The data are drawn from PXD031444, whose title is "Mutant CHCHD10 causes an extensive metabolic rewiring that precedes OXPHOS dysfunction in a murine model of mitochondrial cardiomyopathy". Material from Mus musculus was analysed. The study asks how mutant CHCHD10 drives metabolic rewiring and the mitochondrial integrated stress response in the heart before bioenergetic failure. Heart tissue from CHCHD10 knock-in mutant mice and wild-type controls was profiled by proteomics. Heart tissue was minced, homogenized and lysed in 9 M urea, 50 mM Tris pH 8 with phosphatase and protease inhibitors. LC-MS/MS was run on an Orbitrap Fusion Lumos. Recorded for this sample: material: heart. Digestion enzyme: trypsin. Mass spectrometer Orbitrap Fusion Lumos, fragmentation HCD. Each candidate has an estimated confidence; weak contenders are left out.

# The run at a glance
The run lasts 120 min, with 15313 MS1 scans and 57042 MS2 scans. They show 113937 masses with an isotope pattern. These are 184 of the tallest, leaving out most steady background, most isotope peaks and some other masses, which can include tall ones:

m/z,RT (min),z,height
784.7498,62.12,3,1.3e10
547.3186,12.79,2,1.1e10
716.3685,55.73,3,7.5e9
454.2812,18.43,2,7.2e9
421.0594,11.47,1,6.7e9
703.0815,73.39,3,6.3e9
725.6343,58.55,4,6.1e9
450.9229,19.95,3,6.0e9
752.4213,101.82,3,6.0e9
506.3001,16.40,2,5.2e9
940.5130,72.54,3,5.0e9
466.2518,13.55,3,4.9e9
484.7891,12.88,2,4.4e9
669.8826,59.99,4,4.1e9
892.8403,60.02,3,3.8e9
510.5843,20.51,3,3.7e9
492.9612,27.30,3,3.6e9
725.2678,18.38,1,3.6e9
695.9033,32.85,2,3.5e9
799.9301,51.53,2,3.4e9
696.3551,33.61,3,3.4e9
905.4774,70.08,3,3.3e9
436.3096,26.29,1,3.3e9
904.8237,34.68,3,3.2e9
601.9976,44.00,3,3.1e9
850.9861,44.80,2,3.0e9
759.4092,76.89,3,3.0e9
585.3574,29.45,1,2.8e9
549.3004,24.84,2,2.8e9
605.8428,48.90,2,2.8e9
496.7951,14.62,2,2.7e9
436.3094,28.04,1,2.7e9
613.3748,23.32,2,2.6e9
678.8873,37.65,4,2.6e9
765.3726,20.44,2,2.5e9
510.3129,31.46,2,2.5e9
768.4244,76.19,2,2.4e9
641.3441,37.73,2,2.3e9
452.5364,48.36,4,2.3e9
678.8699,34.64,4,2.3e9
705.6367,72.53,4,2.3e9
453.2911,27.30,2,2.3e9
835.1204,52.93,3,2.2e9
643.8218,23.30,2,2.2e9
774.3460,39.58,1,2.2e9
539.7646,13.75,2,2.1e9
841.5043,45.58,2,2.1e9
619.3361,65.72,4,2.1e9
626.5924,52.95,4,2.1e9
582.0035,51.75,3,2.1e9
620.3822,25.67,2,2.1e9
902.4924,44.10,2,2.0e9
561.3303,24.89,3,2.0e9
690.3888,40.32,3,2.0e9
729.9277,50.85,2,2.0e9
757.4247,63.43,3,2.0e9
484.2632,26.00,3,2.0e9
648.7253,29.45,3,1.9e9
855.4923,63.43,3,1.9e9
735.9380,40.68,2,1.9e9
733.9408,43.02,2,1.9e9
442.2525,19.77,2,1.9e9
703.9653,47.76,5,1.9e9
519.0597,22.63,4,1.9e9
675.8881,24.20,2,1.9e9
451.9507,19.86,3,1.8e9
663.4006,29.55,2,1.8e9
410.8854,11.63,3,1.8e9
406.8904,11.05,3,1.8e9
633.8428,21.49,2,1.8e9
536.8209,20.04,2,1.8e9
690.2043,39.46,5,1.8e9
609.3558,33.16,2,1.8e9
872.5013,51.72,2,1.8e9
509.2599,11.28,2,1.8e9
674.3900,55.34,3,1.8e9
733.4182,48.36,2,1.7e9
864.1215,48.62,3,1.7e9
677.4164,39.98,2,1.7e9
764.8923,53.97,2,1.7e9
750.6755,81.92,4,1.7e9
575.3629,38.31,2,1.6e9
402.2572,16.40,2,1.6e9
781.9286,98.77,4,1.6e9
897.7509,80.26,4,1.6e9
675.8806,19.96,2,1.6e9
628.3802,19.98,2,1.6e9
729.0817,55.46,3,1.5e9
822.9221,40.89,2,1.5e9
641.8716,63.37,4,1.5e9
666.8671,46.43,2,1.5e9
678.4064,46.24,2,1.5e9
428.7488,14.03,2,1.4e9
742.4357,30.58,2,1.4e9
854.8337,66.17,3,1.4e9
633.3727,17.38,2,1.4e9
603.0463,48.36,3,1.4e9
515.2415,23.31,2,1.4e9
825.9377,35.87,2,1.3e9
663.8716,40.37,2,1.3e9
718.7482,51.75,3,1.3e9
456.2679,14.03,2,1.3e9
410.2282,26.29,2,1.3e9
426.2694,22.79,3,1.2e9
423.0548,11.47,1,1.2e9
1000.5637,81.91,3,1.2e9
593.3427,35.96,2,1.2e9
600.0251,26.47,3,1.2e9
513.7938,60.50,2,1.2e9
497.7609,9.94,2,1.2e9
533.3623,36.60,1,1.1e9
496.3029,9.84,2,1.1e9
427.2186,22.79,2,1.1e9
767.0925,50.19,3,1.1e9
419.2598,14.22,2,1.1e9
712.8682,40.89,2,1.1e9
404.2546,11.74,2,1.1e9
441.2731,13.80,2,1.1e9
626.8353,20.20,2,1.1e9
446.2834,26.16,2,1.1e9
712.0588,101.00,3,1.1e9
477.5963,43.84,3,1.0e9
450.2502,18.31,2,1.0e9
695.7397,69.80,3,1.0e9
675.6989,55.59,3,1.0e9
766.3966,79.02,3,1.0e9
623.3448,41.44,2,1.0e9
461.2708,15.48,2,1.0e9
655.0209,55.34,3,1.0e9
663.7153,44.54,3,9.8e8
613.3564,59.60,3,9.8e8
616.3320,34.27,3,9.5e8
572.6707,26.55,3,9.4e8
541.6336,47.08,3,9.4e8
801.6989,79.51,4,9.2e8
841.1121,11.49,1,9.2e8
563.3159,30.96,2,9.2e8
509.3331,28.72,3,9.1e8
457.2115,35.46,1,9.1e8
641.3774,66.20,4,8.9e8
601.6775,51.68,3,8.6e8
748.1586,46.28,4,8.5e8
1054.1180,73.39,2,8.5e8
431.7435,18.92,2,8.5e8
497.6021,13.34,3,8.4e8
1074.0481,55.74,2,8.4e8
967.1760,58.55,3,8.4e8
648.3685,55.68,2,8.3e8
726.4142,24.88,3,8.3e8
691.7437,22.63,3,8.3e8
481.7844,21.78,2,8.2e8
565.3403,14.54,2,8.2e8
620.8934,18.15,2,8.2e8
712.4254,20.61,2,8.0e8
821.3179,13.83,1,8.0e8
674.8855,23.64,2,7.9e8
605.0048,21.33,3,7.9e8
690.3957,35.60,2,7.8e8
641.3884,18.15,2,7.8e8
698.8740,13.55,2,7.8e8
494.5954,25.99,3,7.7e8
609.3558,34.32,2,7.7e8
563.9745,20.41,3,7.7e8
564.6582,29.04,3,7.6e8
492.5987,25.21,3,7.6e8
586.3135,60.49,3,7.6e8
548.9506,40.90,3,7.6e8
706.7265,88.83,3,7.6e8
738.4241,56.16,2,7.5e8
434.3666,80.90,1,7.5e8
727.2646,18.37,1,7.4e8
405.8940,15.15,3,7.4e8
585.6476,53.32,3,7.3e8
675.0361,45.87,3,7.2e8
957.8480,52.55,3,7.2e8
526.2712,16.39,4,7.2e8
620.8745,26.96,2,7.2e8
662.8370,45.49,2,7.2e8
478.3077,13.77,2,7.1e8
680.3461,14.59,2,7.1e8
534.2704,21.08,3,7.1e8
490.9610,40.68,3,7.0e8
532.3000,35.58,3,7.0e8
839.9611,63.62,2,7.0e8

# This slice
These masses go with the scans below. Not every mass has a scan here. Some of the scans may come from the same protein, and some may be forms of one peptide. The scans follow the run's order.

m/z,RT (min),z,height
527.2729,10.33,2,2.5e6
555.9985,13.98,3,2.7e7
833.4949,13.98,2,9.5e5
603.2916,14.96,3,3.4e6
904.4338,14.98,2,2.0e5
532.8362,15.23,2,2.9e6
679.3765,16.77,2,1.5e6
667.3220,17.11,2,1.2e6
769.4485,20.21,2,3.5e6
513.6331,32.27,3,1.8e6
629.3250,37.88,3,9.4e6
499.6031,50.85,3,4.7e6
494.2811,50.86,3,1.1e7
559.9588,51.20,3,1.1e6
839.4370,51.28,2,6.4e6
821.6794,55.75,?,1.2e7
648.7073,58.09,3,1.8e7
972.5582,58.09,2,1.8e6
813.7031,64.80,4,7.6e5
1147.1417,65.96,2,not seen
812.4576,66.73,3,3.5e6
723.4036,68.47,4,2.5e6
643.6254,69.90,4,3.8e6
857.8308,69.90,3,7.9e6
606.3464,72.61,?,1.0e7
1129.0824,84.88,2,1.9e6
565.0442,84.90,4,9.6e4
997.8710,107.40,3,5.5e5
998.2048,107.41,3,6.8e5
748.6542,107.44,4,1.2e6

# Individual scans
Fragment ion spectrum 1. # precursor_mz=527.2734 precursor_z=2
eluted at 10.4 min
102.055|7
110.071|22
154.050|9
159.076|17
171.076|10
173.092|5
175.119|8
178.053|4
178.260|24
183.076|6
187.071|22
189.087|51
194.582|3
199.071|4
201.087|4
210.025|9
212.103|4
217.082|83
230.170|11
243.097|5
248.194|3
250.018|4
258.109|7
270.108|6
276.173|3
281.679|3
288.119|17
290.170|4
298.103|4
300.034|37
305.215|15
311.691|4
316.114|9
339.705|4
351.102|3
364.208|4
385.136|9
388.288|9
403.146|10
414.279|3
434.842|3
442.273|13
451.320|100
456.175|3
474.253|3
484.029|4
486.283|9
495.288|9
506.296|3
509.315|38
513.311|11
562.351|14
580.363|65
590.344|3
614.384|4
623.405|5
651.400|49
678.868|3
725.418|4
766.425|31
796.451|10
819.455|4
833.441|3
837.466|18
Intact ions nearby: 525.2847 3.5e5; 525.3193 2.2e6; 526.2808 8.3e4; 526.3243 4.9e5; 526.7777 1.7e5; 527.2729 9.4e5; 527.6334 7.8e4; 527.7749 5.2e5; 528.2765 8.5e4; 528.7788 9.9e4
Peak identities: {"451.320": "y1", "580.363": "y2", "651.400": "y3", "766.425": "y4", "837.466": "y5", "217.082": "b2", "288.119": "b3", "403.146": "b4", "562.351": "y2-H2O", "819.455": "y5-H2O", "199.071": "b2-H2O", "270.108": "b3-H2O", "385.136": "b4-H2O", "456.175": "b5-H2O", "189.087": "a2", "159.076": "internal AD-CO", "173.092": "internal EA-CO", "183.076": "internal EA-H2O", "187.071": "internal AD", "201.087": "internal EA", "258.109": "internal ADA", "298.103": "internal EAD-H2O", "316.114": "internal EAD", "102.055": "imm. E", "305.215": "cleaved tag"}
Best match: SEADAEK(tmtpro) [0.98]
From: Nucleolin (Ncl, P09405)

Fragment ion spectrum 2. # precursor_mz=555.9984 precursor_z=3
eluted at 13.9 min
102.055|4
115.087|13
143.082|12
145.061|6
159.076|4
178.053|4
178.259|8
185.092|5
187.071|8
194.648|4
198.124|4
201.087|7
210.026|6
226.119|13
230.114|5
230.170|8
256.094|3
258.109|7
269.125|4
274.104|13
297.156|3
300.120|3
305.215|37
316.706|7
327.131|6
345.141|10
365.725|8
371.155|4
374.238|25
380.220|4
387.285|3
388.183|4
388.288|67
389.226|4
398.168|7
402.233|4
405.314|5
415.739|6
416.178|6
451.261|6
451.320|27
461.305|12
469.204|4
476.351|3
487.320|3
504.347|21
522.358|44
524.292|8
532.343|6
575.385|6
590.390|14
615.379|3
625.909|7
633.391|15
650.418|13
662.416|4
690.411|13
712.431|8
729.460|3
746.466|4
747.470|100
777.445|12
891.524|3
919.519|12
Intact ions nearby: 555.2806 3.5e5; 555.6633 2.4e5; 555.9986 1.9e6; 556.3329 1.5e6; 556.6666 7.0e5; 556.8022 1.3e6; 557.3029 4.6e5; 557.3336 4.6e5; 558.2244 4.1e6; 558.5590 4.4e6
Peak identities: {"451.320": "y1", "522.358": "y2", "650.418": "y3", "747.470": "y4", "374.238": "y4^2+", "590.390": "y5^2+", "625.909": "y6^2+", "143.082": "b2", "230.114": "b3", "416.178": "b5", "919.519": "b7", "504.347": "y2-H2O", "633.391": "y3-NH3", "729.460": "y4-H2O", "365.725": "y4-NH3^2+", "269.125": "b4-H2O", "398.168": "b5-H2O", "469.204": "b6-H2O", "451.261": "b7-H2O^2+", "115.087": "a2", "388.183": "a5", "891.524": "a7", "145.061": "internal SG", "159.076": "internal AS", "187.071": "internal GE", "198.124": "internal PQ-CO", "201.087": "internal EA", "226.119": "internal PQ", "256.094": "internal SGE-H2O", "258.109": "internal GEA", "274.104": "internal SGE", "297.156": "internal PQA", "345.141": "internal ASGE", "690.411": "internal GEAK(tmtpro)", "102.055": "imm. E", "305.215": "cleaved tag"}
Best match: AASGEAK(tmtpro)PQAK(tmtpro) [0.99]
From: Histone H1.2 (H1-2, P15864)

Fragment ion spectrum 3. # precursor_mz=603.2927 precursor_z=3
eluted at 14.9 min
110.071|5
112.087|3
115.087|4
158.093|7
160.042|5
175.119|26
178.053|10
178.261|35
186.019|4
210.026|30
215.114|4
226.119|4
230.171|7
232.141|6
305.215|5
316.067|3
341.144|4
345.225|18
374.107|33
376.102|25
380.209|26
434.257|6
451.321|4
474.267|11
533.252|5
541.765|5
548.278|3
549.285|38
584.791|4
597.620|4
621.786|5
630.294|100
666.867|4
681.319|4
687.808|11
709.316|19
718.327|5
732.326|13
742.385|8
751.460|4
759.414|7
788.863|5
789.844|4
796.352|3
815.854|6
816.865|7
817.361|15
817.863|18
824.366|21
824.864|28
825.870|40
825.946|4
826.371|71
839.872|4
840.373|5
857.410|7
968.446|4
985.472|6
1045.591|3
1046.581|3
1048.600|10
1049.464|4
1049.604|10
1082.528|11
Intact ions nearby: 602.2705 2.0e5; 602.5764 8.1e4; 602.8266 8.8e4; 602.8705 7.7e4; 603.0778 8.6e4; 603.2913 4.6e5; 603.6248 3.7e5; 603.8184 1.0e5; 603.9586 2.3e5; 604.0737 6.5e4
Peak identities: {"175.119": "y1", "232.141": "y2", "345.225": "y3", "474.267": "y4", "759.414": "y6", "380.209": "y6^2+", "630.294": "y10^2+", "687.808": "y11^2+", "434.257": "b1", "549.285": "b2", "709.316": "b3", "1049.464": "b6", "732.326": "b9^2+", "788.863": "b10^2+", "158.093": "y1-NH3", "215.114": "y2-NH3", "742.385": "y6-NH3", "857.410": "y7-NH3", "985.472": "y8-NH3", "1082.528": "y9-NH3", "541.765": "y9-NH3^2+", "621.786": "y10-NH3^2+", "681.319": "a3", "597.620": "precursor-NH3^3+", "226.119": "internal PQ", "341.144": "internal PQD", "112.087": "imm. R-NH3", "305.215": "cleaved tag"}
Best match: (tmtpro)-EDC(cam)PQDREELGR [0.99]
From: FAD-linked sulfhydryl oxidase ALR (Gfer, P56213)

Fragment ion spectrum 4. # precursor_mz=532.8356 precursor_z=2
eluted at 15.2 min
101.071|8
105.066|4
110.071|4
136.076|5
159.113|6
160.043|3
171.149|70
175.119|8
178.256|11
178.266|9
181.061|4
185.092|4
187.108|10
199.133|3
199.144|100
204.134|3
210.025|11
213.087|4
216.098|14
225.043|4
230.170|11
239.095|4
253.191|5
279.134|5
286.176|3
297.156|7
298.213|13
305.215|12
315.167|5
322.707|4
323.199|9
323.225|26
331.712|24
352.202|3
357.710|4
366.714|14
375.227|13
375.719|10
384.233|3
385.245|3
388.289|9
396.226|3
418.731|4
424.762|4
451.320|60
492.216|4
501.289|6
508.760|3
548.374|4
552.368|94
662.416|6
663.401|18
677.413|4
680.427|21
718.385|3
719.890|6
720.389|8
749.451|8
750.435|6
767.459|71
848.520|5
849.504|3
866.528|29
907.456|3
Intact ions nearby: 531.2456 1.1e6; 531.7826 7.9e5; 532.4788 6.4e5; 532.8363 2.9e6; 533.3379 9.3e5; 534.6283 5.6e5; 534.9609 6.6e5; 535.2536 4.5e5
Peak identities: {"451.320": "y1", "552.368": "y2", "680.427": "y3", "767.459": "y4", "384.233": "y4^2+", "866.528": "y5", "199.144": "b2", "298.213": "b3", "385.245": "b4", "662.416": "y3-H2O", "663.401": "y3-NH3", "749.451": "y4-H2O", "750.435": "y4-NH3", "375.227": "y4-H2O^2+", "375.719": "y4-NH3^2+", "848.520": "y5-H2O", "849.504": "y5-NH3", "424.762": "y5-H2O^2+", "171.149": "a2", "159.113": "internal VS-CO", "187.108": "internal VS", "216.098": "internal SQ", "286.176": "internal VVS", "297.156": "internal VSQ-H2O", "315.167": "internal VSQ", "101.071": "imm. Q", "305.215": "cleaved tag"}
Best match: VVVSQTK(tmtpro) [0.98]
From: Nucleolin (Ncl, P09405)

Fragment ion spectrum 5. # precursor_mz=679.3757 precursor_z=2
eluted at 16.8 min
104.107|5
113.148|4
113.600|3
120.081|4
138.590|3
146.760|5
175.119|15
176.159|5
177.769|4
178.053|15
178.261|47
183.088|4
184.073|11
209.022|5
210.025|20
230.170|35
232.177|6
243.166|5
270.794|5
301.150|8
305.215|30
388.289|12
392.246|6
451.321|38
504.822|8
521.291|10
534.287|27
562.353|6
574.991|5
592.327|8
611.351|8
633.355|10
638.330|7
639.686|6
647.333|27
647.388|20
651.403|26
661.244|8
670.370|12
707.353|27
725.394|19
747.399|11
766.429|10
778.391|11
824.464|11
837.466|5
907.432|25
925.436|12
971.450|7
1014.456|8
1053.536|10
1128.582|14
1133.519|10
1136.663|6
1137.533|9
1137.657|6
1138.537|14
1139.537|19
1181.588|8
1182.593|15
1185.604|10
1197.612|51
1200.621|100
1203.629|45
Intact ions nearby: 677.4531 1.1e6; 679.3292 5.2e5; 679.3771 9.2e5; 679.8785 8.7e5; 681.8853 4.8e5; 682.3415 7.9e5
Relative to scan 1, the neutral mass is about 304.20 Da heavier. The peaks in common include scan 1's y1, y3, y4 and y5. Moved by the same mass: scan 1's b2 to 521.291, b3 to 592.327, b4 to 707.353.
Peak identities: {"451.321": "y1", "651.403": "y3", "766.429": "y4", "837.466": "y5", "392.246": "b1", "521.291": "b2", "592.327": "b3", "707.353": "b4", "778.391": "b5", "907.432": "b6", "562.353": "y2-H2O", "670.370": "precursor-H2O^2+", "305.215": "cleaved tag"}
Best match: (tmtpro)-SEADAEK(tmtpro) [0.99]
From: Nucleolin (Ncl, P09405)

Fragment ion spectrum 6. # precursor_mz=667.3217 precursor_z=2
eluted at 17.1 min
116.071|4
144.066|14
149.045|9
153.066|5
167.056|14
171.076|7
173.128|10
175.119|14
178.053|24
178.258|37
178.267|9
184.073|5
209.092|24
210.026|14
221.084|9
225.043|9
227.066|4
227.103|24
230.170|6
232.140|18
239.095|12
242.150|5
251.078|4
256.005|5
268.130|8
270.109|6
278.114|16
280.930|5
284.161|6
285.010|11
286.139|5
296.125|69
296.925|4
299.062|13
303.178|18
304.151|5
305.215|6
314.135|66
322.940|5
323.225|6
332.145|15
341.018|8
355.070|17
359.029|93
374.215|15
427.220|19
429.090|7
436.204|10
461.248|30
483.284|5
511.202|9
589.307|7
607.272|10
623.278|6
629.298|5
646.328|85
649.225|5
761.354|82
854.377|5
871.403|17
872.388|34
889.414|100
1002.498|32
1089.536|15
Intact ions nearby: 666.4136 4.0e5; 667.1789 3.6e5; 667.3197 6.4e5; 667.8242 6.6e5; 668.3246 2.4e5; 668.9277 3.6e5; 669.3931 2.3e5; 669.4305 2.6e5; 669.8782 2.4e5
Peak identities: {"175.119": "y1", "232.140": "y2", "303.178": "y3", "374.215": "y4", "461.248": "y5", "589.307": "y6", "646.328": "y7", "761.354": "y8", "889.414": "y9", "1002.498": "y10", "1089.536": "y11", "144.066": "b1", "332.145": "b3", "629.298": "y7-NH3", "871.403": "y9-H2O", "872.388": "y9-NH3", "436.204": "y9-H2O^2+", "227.103": "b2-H2O", "314.135": "b3-H2O", "427.220": "b4-H2O", "116.071": "a1", "304.151": "a3", "242.150": "internal LQ"}
Best match: (ac)-TTSLQDGQSAAGR [0.99]
From: Growth factor receptor-bound protein 14 (Grb14, Q9JLM9)

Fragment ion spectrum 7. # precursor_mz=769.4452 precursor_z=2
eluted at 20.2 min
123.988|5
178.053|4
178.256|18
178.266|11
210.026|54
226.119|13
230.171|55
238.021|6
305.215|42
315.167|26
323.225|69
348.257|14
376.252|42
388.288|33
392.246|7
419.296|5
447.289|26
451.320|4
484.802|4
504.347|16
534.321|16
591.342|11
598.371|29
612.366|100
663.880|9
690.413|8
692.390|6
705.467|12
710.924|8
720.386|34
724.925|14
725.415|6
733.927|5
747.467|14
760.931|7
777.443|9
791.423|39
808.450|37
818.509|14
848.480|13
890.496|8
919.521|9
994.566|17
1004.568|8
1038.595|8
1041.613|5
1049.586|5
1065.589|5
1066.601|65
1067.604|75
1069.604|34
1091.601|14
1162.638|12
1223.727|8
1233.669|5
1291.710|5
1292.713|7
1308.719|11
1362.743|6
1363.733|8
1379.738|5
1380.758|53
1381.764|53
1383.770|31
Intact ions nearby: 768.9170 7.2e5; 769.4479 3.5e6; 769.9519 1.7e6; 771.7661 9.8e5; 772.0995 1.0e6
Peak identities: {"315.167": "y3", "747.467": "y4", "818.509": "y5", "1004.568": "y7", "1091.601": "y8", "1162.638": "y9", "376.252": "b1", "447.289": "b2", "534.321": "b3", "591.342": "b4", "720.386": "b5", "791.423": "b6", "1223.727": "b7", "612.366": "b7^2+", "724.925": "b9^2+", "348.257": "a1", "419.296": "a2", "692.390": "a5", "760.931": "precursor-NH3^2+", "690.413": "internal GEAK(tmtpro)", "305.215": "cleaved tag"}
Best match: (tmtpro)-AASGEAK(tmtpro)PQA [0.99]
From: Histone H1.2 (H1-2, P15864)

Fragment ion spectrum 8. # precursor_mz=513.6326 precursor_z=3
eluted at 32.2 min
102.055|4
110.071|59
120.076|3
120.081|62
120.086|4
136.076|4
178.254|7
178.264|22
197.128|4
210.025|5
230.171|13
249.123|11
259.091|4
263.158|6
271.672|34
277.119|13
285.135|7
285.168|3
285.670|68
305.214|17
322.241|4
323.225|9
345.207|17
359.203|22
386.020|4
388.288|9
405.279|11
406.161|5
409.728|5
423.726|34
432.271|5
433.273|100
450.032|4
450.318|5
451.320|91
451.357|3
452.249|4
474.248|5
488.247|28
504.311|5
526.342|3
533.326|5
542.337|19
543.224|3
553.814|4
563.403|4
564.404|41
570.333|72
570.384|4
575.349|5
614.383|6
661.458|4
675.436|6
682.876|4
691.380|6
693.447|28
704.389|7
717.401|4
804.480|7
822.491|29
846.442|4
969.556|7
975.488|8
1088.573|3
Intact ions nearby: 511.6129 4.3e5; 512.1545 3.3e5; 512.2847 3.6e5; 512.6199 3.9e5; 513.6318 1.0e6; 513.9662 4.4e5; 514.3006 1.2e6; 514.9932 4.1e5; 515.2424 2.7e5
Peak identities: {"451.320": "y1", "564.404": "y2", "693.447": "y3", "822.491": "y4", "969.556": "y5", "553.814": "y6^2+", "433.273": "b1", "570.333": "b2", "285.670": "b2^2+", "717.401": "b3", "359.203": "b3^2+", "846.442": "b4", "423.726": "b4^2+", "975.488": "b5", "488.247": "b5^2+", "1088.573": "b6", "675.436": "y3-H2O", "804.480": "y4-H2O", "405.279": "a1", "542.337": "a2", "249.123": "internal FE-CO", "259.091": "internal EE", "277.119": "internal FE", "285.135": "internal HF", "406.161": "internal FEE", "543.224": "internal HFEE", "102.055": "imm. E", "110.071": "imm. H", "120.081": "imm. F", "305.214": "cleaved tag"}
Best match: (tmtpro)-QHFEEIK(tmtpro) [0.99]
From: Activator of 90 kDa heat shock protein ATPase homolog 2 (Ahsa2, Q8N9S3)

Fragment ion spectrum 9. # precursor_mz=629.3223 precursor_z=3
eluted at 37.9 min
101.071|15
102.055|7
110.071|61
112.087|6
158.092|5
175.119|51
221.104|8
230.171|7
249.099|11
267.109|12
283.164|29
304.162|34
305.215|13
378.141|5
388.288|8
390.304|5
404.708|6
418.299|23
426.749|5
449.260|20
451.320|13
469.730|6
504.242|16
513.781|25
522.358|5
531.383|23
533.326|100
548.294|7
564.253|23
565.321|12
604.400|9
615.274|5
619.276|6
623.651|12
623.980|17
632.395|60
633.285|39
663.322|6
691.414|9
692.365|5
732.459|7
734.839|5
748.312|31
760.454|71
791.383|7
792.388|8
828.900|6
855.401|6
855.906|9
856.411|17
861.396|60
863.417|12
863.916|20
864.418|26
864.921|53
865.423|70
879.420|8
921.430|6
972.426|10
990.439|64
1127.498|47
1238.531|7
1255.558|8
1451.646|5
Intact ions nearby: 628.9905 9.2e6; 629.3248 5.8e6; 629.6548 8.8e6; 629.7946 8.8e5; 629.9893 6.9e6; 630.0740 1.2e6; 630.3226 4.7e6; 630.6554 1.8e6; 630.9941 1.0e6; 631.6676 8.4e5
Peak identities: {"175.119": "y1", "565.321": "y4", "283.164": "y4^2+", "404.708": "y6^2+", "418.299": "b1", "531.383": "b2", "691.414": "b3", "856.411": "b11^2+", "158.092": "y1-NH3", "548.294": "y4-NH3", "663.322": "y5-NH3", "791.383": "y6-NH3", "390.304": "a1", "101.071": "imm. Q", "102.055": "imm. E", "112.087": "imm. R-NH3", "305.215": "cleaved tag"}
Best match: (tmtpro)-ILC(cam)Q(deam)EEQDAYRR [0.45]; else (tmtpro)-ILC(cam)QEEQDAYRR with an M+1 precursor [0.45]; else (tmtpro)-ILC(cam)QEEQ(deam)DAYRR [0.05]
From: Lys-63-specific deubiquitinase BRCC36 (Brcc3, P46737)

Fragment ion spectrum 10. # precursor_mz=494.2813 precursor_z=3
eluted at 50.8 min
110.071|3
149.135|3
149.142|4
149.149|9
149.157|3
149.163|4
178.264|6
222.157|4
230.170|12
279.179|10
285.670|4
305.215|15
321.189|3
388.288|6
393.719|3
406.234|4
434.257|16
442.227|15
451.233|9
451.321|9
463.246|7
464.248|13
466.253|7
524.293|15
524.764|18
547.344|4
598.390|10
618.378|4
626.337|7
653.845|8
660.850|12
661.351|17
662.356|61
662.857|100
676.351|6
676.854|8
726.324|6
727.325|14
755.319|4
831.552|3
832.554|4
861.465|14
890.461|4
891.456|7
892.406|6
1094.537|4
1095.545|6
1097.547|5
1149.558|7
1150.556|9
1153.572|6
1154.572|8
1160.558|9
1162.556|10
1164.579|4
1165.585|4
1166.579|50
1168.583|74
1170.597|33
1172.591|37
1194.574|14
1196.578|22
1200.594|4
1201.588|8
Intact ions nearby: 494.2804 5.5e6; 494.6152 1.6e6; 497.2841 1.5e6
Peak identities: {"451.321": "y1", "598.390": "y2", "524.293": "y6^2+", "434.257": "b1", "547.344": "b2", "618.378": "b3", "305.215": "cleaved tag"}
Best match: (tmtpro)-EIAQDFK(tmtpro) with a sodium ion in place of a proton (+21.982 Da); the site is not settled [0.40]
From: Histone H3.3 (H3-3a, P84244) (or a close relative), if the peptide is right

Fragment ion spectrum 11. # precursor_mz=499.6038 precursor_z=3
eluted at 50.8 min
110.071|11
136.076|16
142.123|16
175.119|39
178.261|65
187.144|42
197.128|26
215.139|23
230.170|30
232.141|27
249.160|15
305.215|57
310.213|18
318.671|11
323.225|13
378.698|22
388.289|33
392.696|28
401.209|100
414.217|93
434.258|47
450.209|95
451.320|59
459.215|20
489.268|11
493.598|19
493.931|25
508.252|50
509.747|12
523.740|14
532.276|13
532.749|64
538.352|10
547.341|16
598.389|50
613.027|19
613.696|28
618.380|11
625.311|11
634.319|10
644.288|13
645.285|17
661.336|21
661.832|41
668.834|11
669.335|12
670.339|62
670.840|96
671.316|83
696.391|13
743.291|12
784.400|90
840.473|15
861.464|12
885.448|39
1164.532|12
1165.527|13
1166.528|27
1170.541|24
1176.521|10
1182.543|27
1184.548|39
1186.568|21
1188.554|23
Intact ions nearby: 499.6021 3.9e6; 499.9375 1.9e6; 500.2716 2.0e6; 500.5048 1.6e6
Peak identities: {"451.320": "y1", "598.389": "y2", "532.276": "y6^2+", "434.258": "b1", "547.341": "b2", "618.380": "b3", "493.598": "precursor-H2O^3+", "493.931": "precursor-NH3^3+", "305.215": "cleaved tag"}
Best match: (tmtpro)-EIAQDFK(tmtpro) with a calcium ion in place of two protons (+37.947 Da); the site is not settled [0.40]
From: Histone H3.3 (H3-3a, P84244) (or a close relative), if the peptide is right

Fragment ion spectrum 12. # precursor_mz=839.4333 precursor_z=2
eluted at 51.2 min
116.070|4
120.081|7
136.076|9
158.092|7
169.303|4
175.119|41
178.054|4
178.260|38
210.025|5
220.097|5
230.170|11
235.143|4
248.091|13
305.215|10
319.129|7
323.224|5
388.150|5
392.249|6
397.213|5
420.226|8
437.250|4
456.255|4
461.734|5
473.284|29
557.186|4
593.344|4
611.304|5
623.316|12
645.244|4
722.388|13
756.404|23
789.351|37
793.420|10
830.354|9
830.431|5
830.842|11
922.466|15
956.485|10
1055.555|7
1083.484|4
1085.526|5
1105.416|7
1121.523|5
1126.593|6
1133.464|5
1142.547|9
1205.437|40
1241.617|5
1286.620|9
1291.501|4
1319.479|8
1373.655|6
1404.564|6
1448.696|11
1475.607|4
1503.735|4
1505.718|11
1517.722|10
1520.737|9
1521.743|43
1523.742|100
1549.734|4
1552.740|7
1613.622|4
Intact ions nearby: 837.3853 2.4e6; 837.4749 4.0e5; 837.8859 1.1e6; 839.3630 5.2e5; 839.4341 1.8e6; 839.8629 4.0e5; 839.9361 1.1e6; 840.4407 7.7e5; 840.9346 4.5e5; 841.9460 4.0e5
Peak identities: {"175.119": "y1", "437.250": "y3", "593.344": "y5", "756.404": "y6", "956.485": "y8", "1055.555": "y9", "1126.593": "y10", "1286.620": "y11", "392.249": "b1", "623.316": "b3", "722.388": "b4", "793.420": "b5", "922.466": "b6", "1085.526": "b7", "1142.547": "b8", "1241.617": "b9", "158.092": "y1-NH3", "420.226": "y3-NH3", "830.431": "precursor-H2O^2+", "136.076": "imm. Y", "305.215": "cleaved tag"}
Best match: (tmtpro)-SC(cam)AVAEYGVYVR [0.99]
From: Haptoglobin (Hp, Q61646)

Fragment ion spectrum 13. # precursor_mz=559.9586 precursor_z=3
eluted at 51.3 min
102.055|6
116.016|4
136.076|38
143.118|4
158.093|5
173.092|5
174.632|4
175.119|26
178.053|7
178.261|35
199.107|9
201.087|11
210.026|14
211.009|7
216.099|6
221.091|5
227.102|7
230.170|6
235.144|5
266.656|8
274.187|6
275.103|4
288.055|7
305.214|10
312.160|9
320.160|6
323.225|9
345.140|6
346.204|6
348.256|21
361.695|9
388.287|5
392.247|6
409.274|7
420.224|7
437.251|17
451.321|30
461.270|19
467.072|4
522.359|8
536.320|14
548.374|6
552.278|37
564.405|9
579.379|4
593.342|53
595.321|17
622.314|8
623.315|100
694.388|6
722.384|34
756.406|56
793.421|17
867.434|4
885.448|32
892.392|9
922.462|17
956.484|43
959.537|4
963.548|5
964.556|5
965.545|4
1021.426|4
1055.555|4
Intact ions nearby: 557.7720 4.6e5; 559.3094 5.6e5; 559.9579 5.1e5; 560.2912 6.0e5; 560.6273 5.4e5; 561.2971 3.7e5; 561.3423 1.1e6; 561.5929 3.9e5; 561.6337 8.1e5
The same neutral mass as scan 12, at another charge and at about the same time. The peaks in common include that scan's b5, b6, y1, y3, y5, y6, y8 and y9.
Peak identities: {"175.119": "y1", "274.187": "y2", "437.251": "y3", "536.320": "y4", "593.342": "y5", "756.406": "y6", "885.448": "y7", "956.484": "y8", "1055.555": "y9", "392.247": "b1", "552.278": "b2", "623.315": "b3", "722.384": "b4", "793.421": "b5", "922.462": "b6", "158.093": "y1-NH3", "420.224": "y3-NH3", "867.434": "y7-H2O", "595.321": "a3", "694.388": "a4", "173.092": "internal AE-CO", "201.087": "internal AE", "221.091": "internal YG", "320.160": "internal YGV", "102.055": "imm. E", "136.076": "imm. Y", "305.214": "cleaved tag"}
Best match: (tmtpro)-SC(cam)AVAEYGVYVR [0.99]
From: Haptoglobin (Hp, Q61646)

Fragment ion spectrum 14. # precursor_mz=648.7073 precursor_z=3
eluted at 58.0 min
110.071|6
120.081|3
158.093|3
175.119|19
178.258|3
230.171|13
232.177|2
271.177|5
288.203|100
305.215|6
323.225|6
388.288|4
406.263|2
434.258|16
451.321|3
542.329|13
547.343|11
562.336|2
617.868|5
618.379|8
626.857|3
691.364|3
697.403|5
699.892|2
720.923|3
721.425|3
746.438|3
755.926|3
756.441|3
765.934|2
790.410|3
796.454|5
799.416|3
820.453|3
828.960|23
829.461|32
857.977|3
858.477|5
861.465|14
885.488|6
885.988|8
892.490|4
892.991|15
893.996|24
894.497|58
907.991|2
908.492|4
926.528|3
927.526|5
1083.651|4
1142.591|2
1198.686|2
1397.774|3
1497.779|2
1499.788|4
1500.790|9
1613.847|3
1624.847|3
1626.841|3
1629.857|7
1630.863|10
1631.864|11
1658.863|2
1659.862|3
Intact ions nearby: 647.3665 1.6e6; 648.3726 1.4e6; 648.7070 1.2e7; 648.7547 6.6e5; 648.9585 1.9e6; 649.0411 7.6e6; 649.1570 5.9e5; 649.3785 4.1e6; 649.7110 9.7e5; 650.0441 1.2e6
Peak identities: {"175.119": "y1", "288.203": "y2", "1083.651": "y6", "542.329": "y6^2+", "1198.686": "y7", "1397.774": "y9", "755.926": "y10^2+", "434.258": "b1", "547.343": "b2", "618.379": "b3", "746.438": "b4", "861.465": "b5", "720.923": "b7^2+", "828.960": "b9^2+", "158.093": "y1-NH3", "271.177": "y2-NH3", "820.453": "b9-NH3^2+", "406.263": "a1", "796.454": "internal DFK(tmtpro)T", "120.081": "imm. F", "305.215": "cleaved tag", "721.425": "b7^2+ iso1", "829.461": "b9^2+ iso1"}
Best match: (tmtpro)-EIAQDFK(tmtpro)TDLR [0.99]
From: Histone H3.3 (H3-3a, P84244) (or a close relative)

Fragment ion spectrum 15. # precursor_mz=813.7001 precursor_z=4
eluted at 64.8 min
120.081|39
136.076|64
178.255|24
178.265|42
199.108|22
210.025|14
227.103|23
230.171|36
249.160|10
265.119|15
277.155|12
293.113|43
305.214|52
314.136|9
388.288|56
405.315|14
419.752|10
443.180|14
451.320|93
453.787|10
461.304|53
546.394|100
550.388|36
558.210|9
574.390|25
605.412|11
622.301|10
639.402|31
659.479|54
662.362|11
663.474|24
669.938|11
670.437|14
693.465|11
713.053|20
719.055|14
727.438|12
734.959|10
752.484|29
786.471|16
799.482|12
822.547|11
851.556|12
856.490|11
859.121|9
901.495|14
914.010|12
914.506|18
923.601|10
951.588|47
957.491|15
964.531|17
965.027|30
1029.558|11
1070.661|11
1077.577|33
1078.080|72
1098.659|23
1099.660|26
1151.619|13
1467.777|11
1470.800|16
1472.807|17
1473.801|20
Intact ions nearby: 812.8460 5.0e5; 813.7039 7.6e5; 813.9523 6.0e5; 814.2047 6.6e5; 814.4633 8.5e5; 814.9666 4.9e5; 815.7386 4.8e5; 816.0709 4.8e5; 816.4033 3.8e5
Peak identities: {"451.320": "y1", "550.388": "y2", "663.474": "y3", "605.412": "y5^2+", "669.938": "y6^2+", "856.490": "y9^2+", "914.010": "y10^2+", "964.531": "y11^2+", "1077.577": "y13^2+", "546.394": "b2", "659.479": "b3", "822.547": "b4", "951.588": "b5", "1098.659": "b6", "1070.661": "a6", "443.180": "internal PETD", "120.081": "imm. F", "136.076": "imm. Y", "305.214": "cleaved tag", "670.437": "y6^2+ iso1", "914.506": "y10^2+ iso1", "965.027": "y11^2+ iso1", "1078.080": "y13^2+ iso1", "1099.660": "b6 iso1"}
Best match: IK(tmtpro)IYEFPETDDEEENK(tmtpro)LVK(tmtpro) [0.99]
From: Septin-7 (Septin7, O55131)

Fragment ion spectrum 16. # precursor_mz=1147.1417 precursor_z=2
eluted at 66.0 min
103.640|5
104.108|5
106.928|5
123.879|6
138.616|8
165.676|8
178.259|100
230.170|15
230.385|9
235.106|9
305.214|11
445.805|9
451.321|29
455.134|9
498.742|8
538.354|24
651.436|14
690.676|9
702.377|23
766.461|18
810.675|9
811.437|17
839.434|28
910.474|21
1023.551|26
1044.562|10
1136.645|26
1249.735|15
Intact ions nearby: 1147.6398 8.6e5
Peak identities: none made
Best match: none found

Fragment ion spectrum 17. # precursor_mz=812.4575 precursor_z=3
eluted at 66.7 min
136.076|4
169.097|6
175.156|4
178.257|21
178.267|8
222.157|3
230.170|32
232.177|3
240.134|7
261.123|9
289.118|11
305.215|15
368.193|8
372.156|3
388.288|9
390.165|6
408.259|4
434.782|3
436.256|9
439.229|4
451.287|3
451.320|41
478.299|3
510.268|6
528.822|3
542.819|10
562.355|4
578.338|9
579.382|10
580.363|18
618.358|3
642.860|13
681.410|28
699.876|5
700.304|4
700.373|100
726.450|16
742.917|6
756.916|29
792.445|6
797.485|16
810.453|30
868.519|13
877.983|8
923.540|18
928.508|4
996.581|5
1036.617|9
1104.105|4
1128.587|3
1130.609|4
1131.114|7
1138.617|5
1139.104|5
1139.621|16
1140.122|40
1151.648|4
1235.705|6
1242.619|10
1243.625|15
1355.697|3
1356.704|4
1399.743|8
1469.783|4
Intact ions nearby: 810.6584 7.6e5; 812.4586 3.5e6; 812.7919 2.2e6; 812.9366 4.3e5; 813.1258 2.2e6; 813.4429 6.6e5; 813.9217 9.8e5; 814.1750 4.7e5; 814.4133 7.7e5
Peak identities: {"451.320": "y1", "580.363": "y2", "681.410": "y3", "810.453": "y4", "923.540": "y5", "1036.617": "y6", "1151.648": "y7", "436.256": "b1", "434.782": "b2^2+", "478.299": "b3^2+", "542.819": "b4^2+", "578.338": "b5^2+", "642.860": "b6^2+", "1399.743": "b7", "700.373": "b7^2+", "756.916": "b8^2+", "877.983": "b10^2+", "928.508": "b11^2+", "562.355": "y2-H2O", "792.445": "y4-H2O", "408.259": "a1", "305.215": "cleaved tag"}
Best match: (tmtpro)-MK(tmtpro)SEAEDILETEK(tmtpro) [0.99]
From: Plasminogen receptor (KT) (Plgrkt, Q9D3P8)

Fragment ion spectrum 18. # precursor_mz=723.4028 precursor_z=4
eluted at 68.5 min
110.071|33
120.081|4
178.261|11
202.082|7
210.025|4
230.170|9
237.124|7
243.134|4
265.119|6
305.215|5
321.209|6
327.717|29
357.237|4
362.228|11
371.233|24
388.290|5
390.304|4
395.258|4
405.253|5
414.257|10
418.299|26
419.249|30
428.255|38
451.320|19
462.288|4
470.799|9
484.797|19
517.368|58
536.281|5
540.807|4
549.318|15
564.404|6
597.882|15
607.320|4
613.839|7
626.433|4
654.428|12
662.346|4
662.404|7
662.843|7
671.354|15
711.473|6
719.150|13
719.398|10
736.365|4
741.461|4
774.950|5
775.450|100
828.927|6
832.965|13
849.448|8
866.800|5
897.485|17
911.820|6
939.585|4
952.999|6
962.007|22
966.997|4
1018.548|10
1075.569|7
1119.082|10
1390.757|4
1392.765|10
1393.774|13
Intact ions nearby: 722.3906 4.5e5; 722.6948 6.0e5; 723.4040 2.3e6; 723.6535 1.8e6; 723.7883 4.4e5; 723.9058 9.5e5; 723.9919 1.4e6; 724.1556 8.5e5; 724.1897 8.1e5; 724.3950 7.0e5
Peak identities: {"451.320": "y1", "564.404": "y2", "711.473": "y3", "939.585": "y5", "597.882": "y7^2+", "662.404": "y8^2+", "775.450": "y10^2+", "832.965": "y11^2+", "897.485": "y12^2+", "962.007": "y13^2+", "1018.548": "y14^2+", "1075.569": "y15^2+", "1119.082": "y16^2+", "418.299": "b1", "517.368": "b2", "654.428": "b3", "327.717": "b3^2+", "741.461": "b4", "371.233": "b4^2+", "428.255": "b5^2+", "484.797": "b6^2+", "549.318": "b7^2+", "613.839": "b8^2+", "671.354": "b9^2+", "952.999": "y13-H2O^2+", "362.228": "b4-H2O^2+", "419.249": "b5-H2O^2+", "540.807": "b7-NH3^2+", "662.346": "b9-H2O^2+", "662.843": "b9-NH3^2+", "390.304": "a1", "626.433": "a3", "719.150": "precursor-NH3^4+", "202.082": "internal SN", "243.134": "internal LE", "110.071": "imm. H", "120.081": "imm. F", "305.215": "cleaved tag", "719.398": "precursor-NH3^4+ iso1"}
Best match: (tmtpro)-LVHSNLEEDPEEVRVEFIK(tmtpro) [0.99]
From: Intraflagellar transport protein 22 homolog (Ift22, Q9DAI2)

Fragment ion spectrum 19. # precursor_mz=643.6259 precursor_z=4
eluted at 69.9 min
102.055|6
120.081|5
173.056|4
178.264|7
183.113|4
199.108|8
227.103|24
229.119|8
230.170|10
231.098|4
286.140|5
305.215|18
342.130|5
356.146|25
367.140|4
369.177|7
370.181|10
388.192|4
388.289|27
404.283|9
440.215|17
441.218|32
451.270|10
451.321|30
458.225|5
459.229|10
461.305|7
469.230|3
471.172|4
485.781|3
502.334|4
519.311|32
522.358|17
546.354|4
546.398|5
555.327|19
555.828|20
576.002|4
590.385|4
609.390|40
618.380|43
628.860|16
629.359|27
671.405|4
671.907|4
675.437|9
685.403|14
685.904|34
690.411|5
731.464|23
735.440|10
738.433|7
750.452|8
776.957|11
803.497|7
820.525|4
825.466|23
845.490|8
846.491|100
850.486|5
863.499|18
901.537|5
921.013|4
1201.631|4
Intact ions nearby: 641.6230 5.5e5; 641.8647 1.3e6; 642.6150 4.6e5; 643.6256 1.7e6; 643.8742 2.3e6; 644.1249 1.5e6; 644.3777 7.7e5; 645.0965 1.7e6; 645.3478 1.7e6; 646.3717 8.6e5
Peak identities: {"451.321": "y1", "522.358": "y2", "609.390": "y3", "738.433": "y4", "825.466": "y5", "750.452": "y8^2+", "863.499": "y10^2+", "576.002": "y10^3+", "921.013": "y11^2+", "404.283": "b1", "519.311": "b2", "618.380": "b3", "731.464": "b4", "846.491": "b5", "1201.631": "b8", "590.385": "a3", "199.108": "internal PE-CO", "227.103": "internal PE", "229.119": "internal LD", "342.130": "internal DPE", "356.146": "internal PEE", "469.230": "internal PEEL", "471.172": "internal DPEE", "546.398": "internal LK(tmtpro)", "675.437": "internal ELK(tmtpro)", "901.537": "internal PEELK(tmtpro)", "102.055": "imm. E", "305.215": "cleaved tag"}
Best match: (tmtpro)-VDVLDPEELK(tmtpro)SESAK(tmtpro) [0.99]
From: Protein PBDC1 (Pbdc1, Q9D0B6)

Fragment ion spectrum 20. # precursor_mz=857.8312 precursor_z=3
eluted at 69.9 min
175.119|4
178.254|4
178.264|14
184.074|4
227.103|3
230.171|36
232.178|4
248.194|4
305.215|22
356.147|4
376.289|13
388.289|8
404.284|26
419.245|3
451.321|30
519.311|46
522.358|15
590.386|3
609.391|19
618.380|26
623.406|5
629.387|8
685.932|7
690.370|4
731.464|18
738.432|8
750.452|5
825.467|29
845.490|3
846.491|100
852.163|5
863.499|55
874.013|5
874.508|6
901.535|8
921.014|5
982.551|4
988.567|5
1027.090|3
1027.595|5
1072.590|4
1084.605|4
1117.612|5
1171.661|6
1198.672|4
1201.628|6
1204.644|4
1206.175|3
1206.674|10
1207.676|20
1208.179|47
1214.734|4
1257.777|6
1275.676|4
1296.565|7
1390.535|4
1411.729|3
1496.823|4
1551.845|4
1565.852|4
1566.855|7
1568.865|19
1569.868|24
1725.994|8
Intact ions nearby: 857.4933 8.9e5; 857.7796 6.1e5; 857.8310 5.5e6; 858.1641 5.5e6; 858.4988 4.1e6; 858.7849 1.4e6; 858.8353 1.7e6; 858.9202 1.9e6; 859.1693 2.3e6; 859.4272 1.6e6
The same neutral mass as scan 19, at another charge and at about the same time. Shared peaks include that scan's y1, y2, y3, y4, y5, y8^2+, y10^2+ and y11^2+.
Peak identities: {"451.321": "y1", "522.358": "y2", "609.391": "y3", "738.432": "y4", "825.467": "y5", "1257.777": "y6", "629.387": "y6^2+", "685.932": "y7^2+", "750.452": "y8^2+", "1725.994": "y10", "863.499": "y10^2+", "921.014": "y11^2+", "1027.090": "y13^2+", "1084.605": "y14^2+", "404.284": "b1", "519.311": "b2", "618.380": "b3", "731.464": "b4", "846.491": "b5", "1072.590": "b7", "1201.628": "b8", "874.013": "b10^2+", "376.289": "a1", "590.386": "a3", "852.163": "precursor-NH3^3+", "227.103": "internal PE", "356.147": "internal PEE", "901.535": "internal PEELK(tmtpro)", "988.567": "internal PEELK(tmtpro)S", "305.215": "cleaved tag", "874.508": "b10^2+ iso1", "1027.595": "y13^2+ iso1"}
Best match: (tmtpro)-VDVLDPEELK(tmtpro)SESAK(tmtpro) [0.99]
From: Protein PBDC1 (Pbdc1, Q9D0B6)

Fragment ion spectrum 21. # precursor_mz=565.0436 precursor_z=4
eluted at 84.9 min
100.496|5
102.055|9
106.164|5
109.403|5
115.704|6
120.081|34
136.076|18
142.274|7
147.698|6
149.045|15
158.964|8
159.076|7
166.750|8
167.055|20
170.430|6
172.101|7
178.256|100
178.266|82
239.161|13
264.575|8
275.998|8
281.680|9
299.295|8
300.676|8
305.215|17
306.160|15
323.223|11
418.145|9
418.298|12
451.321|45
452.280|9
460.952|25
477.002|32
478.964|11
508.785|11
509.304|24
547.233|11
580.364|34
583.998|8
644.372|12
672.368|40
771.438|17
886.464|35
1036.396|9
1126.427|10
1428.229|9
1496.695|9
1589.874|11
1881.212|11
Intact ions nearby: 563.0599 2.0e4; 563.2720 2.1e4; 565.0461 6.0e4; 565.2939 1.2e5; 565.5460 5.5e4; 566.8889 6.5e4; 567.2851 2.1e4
Peak identities: {"451.321": "y1", "580.364": "y2", "452.280": "b1", "509.304": "b2", "672.368": "b3", "771.438": "b4", "886.464": "b5", "281.680": "y2-H2O^2+", "644.372": "a3", "102.055": "imm. E", "120.081": "imm. F", "136.076": "imm. Y", "305.215": "cleaved tag"}
Best match: (tmtpro)-FGYVDFESAEDLEK(tmtpro) [0.99]
From: Nucleolin (Ncl, P09405)

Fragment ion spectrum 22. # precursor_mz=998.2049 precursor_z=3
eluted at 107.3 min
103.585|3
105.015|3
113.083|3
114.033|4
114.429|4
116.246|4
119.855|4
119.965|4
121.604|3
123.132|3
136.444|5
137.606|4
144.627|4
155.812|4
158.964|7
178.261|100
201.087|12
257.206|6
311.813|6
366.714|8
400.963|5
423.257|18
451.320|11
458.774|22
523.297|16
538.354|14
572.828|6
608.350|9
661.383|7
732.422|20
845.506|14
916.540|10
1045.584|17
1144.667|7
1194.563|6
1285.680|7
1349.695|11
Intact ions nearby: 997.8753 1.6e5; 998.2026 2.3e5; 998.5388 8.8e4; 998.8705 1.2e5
Peak identities: {"451.320": "y1", "538.354": "y2", "1349.695": "y10", "661.383": "b3", "732.422": "b4", "845.506": "b5", "916.540": "b6", "1045.584": "b7"}
Best match: (tmtpro)-VQEAIAEVAAELNPDGSAQQQSK(tmtpro) with an M+1 precursor [0.90]
From: Glycerol-3-phosphate acyltransferase 1, mitochondrial (Gpam, Q61586)

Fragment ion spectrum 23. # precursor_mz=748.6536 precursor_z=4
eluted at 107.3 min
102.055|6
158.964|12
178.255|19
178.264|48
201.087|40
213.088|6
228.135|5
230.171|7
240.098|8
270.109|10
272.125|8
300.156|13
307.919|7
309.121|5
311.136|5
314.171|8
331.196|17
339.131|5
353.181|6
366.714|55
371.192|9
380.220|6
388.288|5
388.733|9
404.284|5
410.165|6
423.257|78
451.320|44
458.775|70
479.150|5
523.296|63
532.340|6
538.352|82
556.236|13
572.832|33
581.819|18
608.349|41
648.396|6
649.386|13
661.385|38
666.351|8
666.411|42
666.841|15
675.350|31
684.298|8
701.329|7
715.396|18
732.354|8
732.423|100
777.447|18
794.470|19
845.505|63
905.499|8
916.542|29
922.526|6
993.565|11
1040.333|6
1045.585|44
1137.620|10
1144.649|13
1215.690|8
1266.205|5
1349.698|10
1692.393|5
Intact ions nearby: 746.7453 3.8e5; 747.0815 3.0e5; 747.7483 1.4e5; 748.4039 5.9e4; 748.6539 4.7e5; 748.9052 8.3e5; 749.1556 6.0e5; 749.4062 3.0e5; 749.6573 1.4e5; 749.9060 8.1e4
Peak identities: {"451.320": "y1", "538.352": "y2", "666.411": "y3", "794.470": "y4", "922.526": "y5", "993.565": "y6", "1137.620": "y8", "1349.698": "y10", "675.350": "y10^2+", "404.284": "b1", "532.340": "b2", "661.385": "b3", "732.423": "b4", "845.505": "b5", "916.542": "b6", "1045.585": "b7", "1144.649": "b8", "1215.690": "b9", "648.396": "y3-H2O", "649.386": "y3-NH3", "777.447": "y4-NH3", "388.733": "y4-H2O^2+", "905.499": "y5-NH3", "666.351": "y10-H2O^2+", "666.841": "y10-NH3^2+", "715.396": "b4-NH3", "201.087": "internal EA", "213.088": "internal PD", "228.135": "internal LN", "270.109": "internal PDG", "272.125": "internal AAE", "300.156": "internal AEV", "314.171": "internal EAI", "371.192": "internal AEVA", "556.236": "internal PDGSAQ", "102.055": "imm. E"}
Best match: (tmtpro)-VQEAIAEVAAELNPDGSAQQQSK(tmtpro) [0.99]
From: Glycerol-3-phosphate acyltransferase 1, mitochondrial (Gpam, Q61586)

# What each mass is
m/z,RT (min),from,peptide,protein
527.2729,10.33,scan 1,SEADAEK(tmtpro),Ncl
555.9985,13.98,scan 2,AASGEAK(tmtpro)PQAK(tmtpro),H1-2
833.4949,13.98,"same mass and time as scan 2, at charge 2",AASGEAK(tmtpro)PQAK(tmtpro),H1-2
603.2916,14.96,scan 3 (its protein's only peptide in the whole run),(tmtpro)-EDC(cam)PQDREELGR,Gfer (rests on one peptide)
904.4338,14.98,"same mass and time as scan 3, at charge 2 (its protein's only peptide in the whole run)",(tmtpro)-EDC(cam)PQDREELGR,Gfer (rests on one peptide)
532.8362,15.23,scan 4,VVVSQTK(tmtpro),Ncl
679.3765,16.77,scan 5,(tmtpro)-SEADAEK(tmtpro),Ncl
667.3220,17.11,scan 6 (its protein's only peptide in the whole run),(ac)-TTSLQDGQSAAGR,Grb14 (rests on one peptide)
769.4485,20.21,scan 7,(tmtpro)-AASGEAK(tmtpro)PQA,H1-2
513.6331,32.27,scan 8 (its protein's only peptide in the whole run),(tmtpro)-QHFEEIK(tmtpro),Ahsa2 (rests on one peptide)
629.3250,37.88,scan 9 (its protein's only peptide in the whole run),(tmtpro)-ILC(cam)Q(deam)EEQDAYRR (modification uncertain),Brcc3 (rests on one peptide)
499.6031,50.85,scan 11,"(tmtpro)-EIAQDFK(tmtpro), carrying a calcium ion in place of two protons (+37.947 Da) at an undetermined site (only a guess)","H3-3a (or a close relative), if the peptide is right"
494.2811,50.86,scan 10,"(tmtpro)-EIAQDFK(tmtpro), carrying a sodium ion in place of a proton (+21.982 Da) at an undetermined site (only a guess)","H3-3a (or a close relative), if the peptide is right"
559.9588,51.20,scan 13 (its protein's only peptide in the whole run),(tmtpro)-SC(cam)AVAEYGVYVR,Hp (rests on one peptide)
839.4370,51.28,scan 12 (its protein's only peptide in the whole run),(tmtpro)-SC(cam)AVAEYGVYVR,Hp (rests on one peptide)
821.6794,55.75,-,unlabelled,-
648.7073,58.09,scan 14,(tmtpro)-EIAQDFK(tmtpro)TDLR,H3-3a (or a close relative)
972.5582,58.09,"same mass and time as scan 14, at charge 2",(tmtpro)-EIAQDFK(tmtpro)TDLR,H3-3a (or a close relative)
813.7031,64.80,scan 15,IK(tmtpro)IYEFPETDDEEENK(tmtpro)LVK(tmtpro),Septin7
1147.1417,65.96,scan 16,unlabelled,-
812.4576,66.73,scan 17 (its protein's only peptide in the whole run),(tmtpro)-MK(tmtpro)SEAEDILETEK(tmtpro),Plgrkt (rests on one peptide)
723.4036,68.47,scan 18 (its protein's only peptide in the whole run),(tmtpro)-LVHSNLEEDPEEVRVEFIK(tmtpro),Ift22 (rests on one peptide)
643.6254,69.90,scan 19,(tmtpro)-VDVLDPEELK(tmtpro)SESAK(tmtpro),Pbdc1
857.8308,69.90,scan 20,(tmtpro)-VDVLDPEELK(tmtpro)SESAK(tmtpro),Pbdc1
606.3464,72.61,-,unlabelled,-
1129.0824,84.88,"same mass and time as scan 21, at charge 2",(tmtpro)-FGYVDFESAEDLEK(tmtpro),Ncl
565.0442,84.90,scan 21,(tmtpro)-FGYVDFESAEDLEK(tmtpro),Ncl
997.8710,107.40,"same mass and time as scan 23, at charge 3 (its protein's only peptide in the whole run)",(tmtpro)-VQEAIAEVAAELNPDGSAQQQSK(tmtpro),Gpam (rests on one peptide)
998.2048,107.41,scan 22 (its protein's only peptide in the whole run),(tmtpro)-VQEAIAEVAAELNPDGSAQQQSK(tmtpro) with an M+1 precursor,Gpam (rests on one peptide)
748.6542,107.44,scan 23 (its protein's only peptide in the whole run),(tmtpro)-VQEAIAEVAAELNPDGSAQQQSK(tmtpro),Gpam (rests on one peptide)

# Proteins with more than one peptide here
- Scans 1, 4, 5 and 21: 3 peptides of Nucleolin (Ncl, P09405). These scans cover residues 64-70, 351-364 and 440-446 of its 707 residues.
- Scans 2 and 7: 2 peptides of Histone H1.2 (H1-2, P15864). These scans cover residues 111-121 of its 212 residues.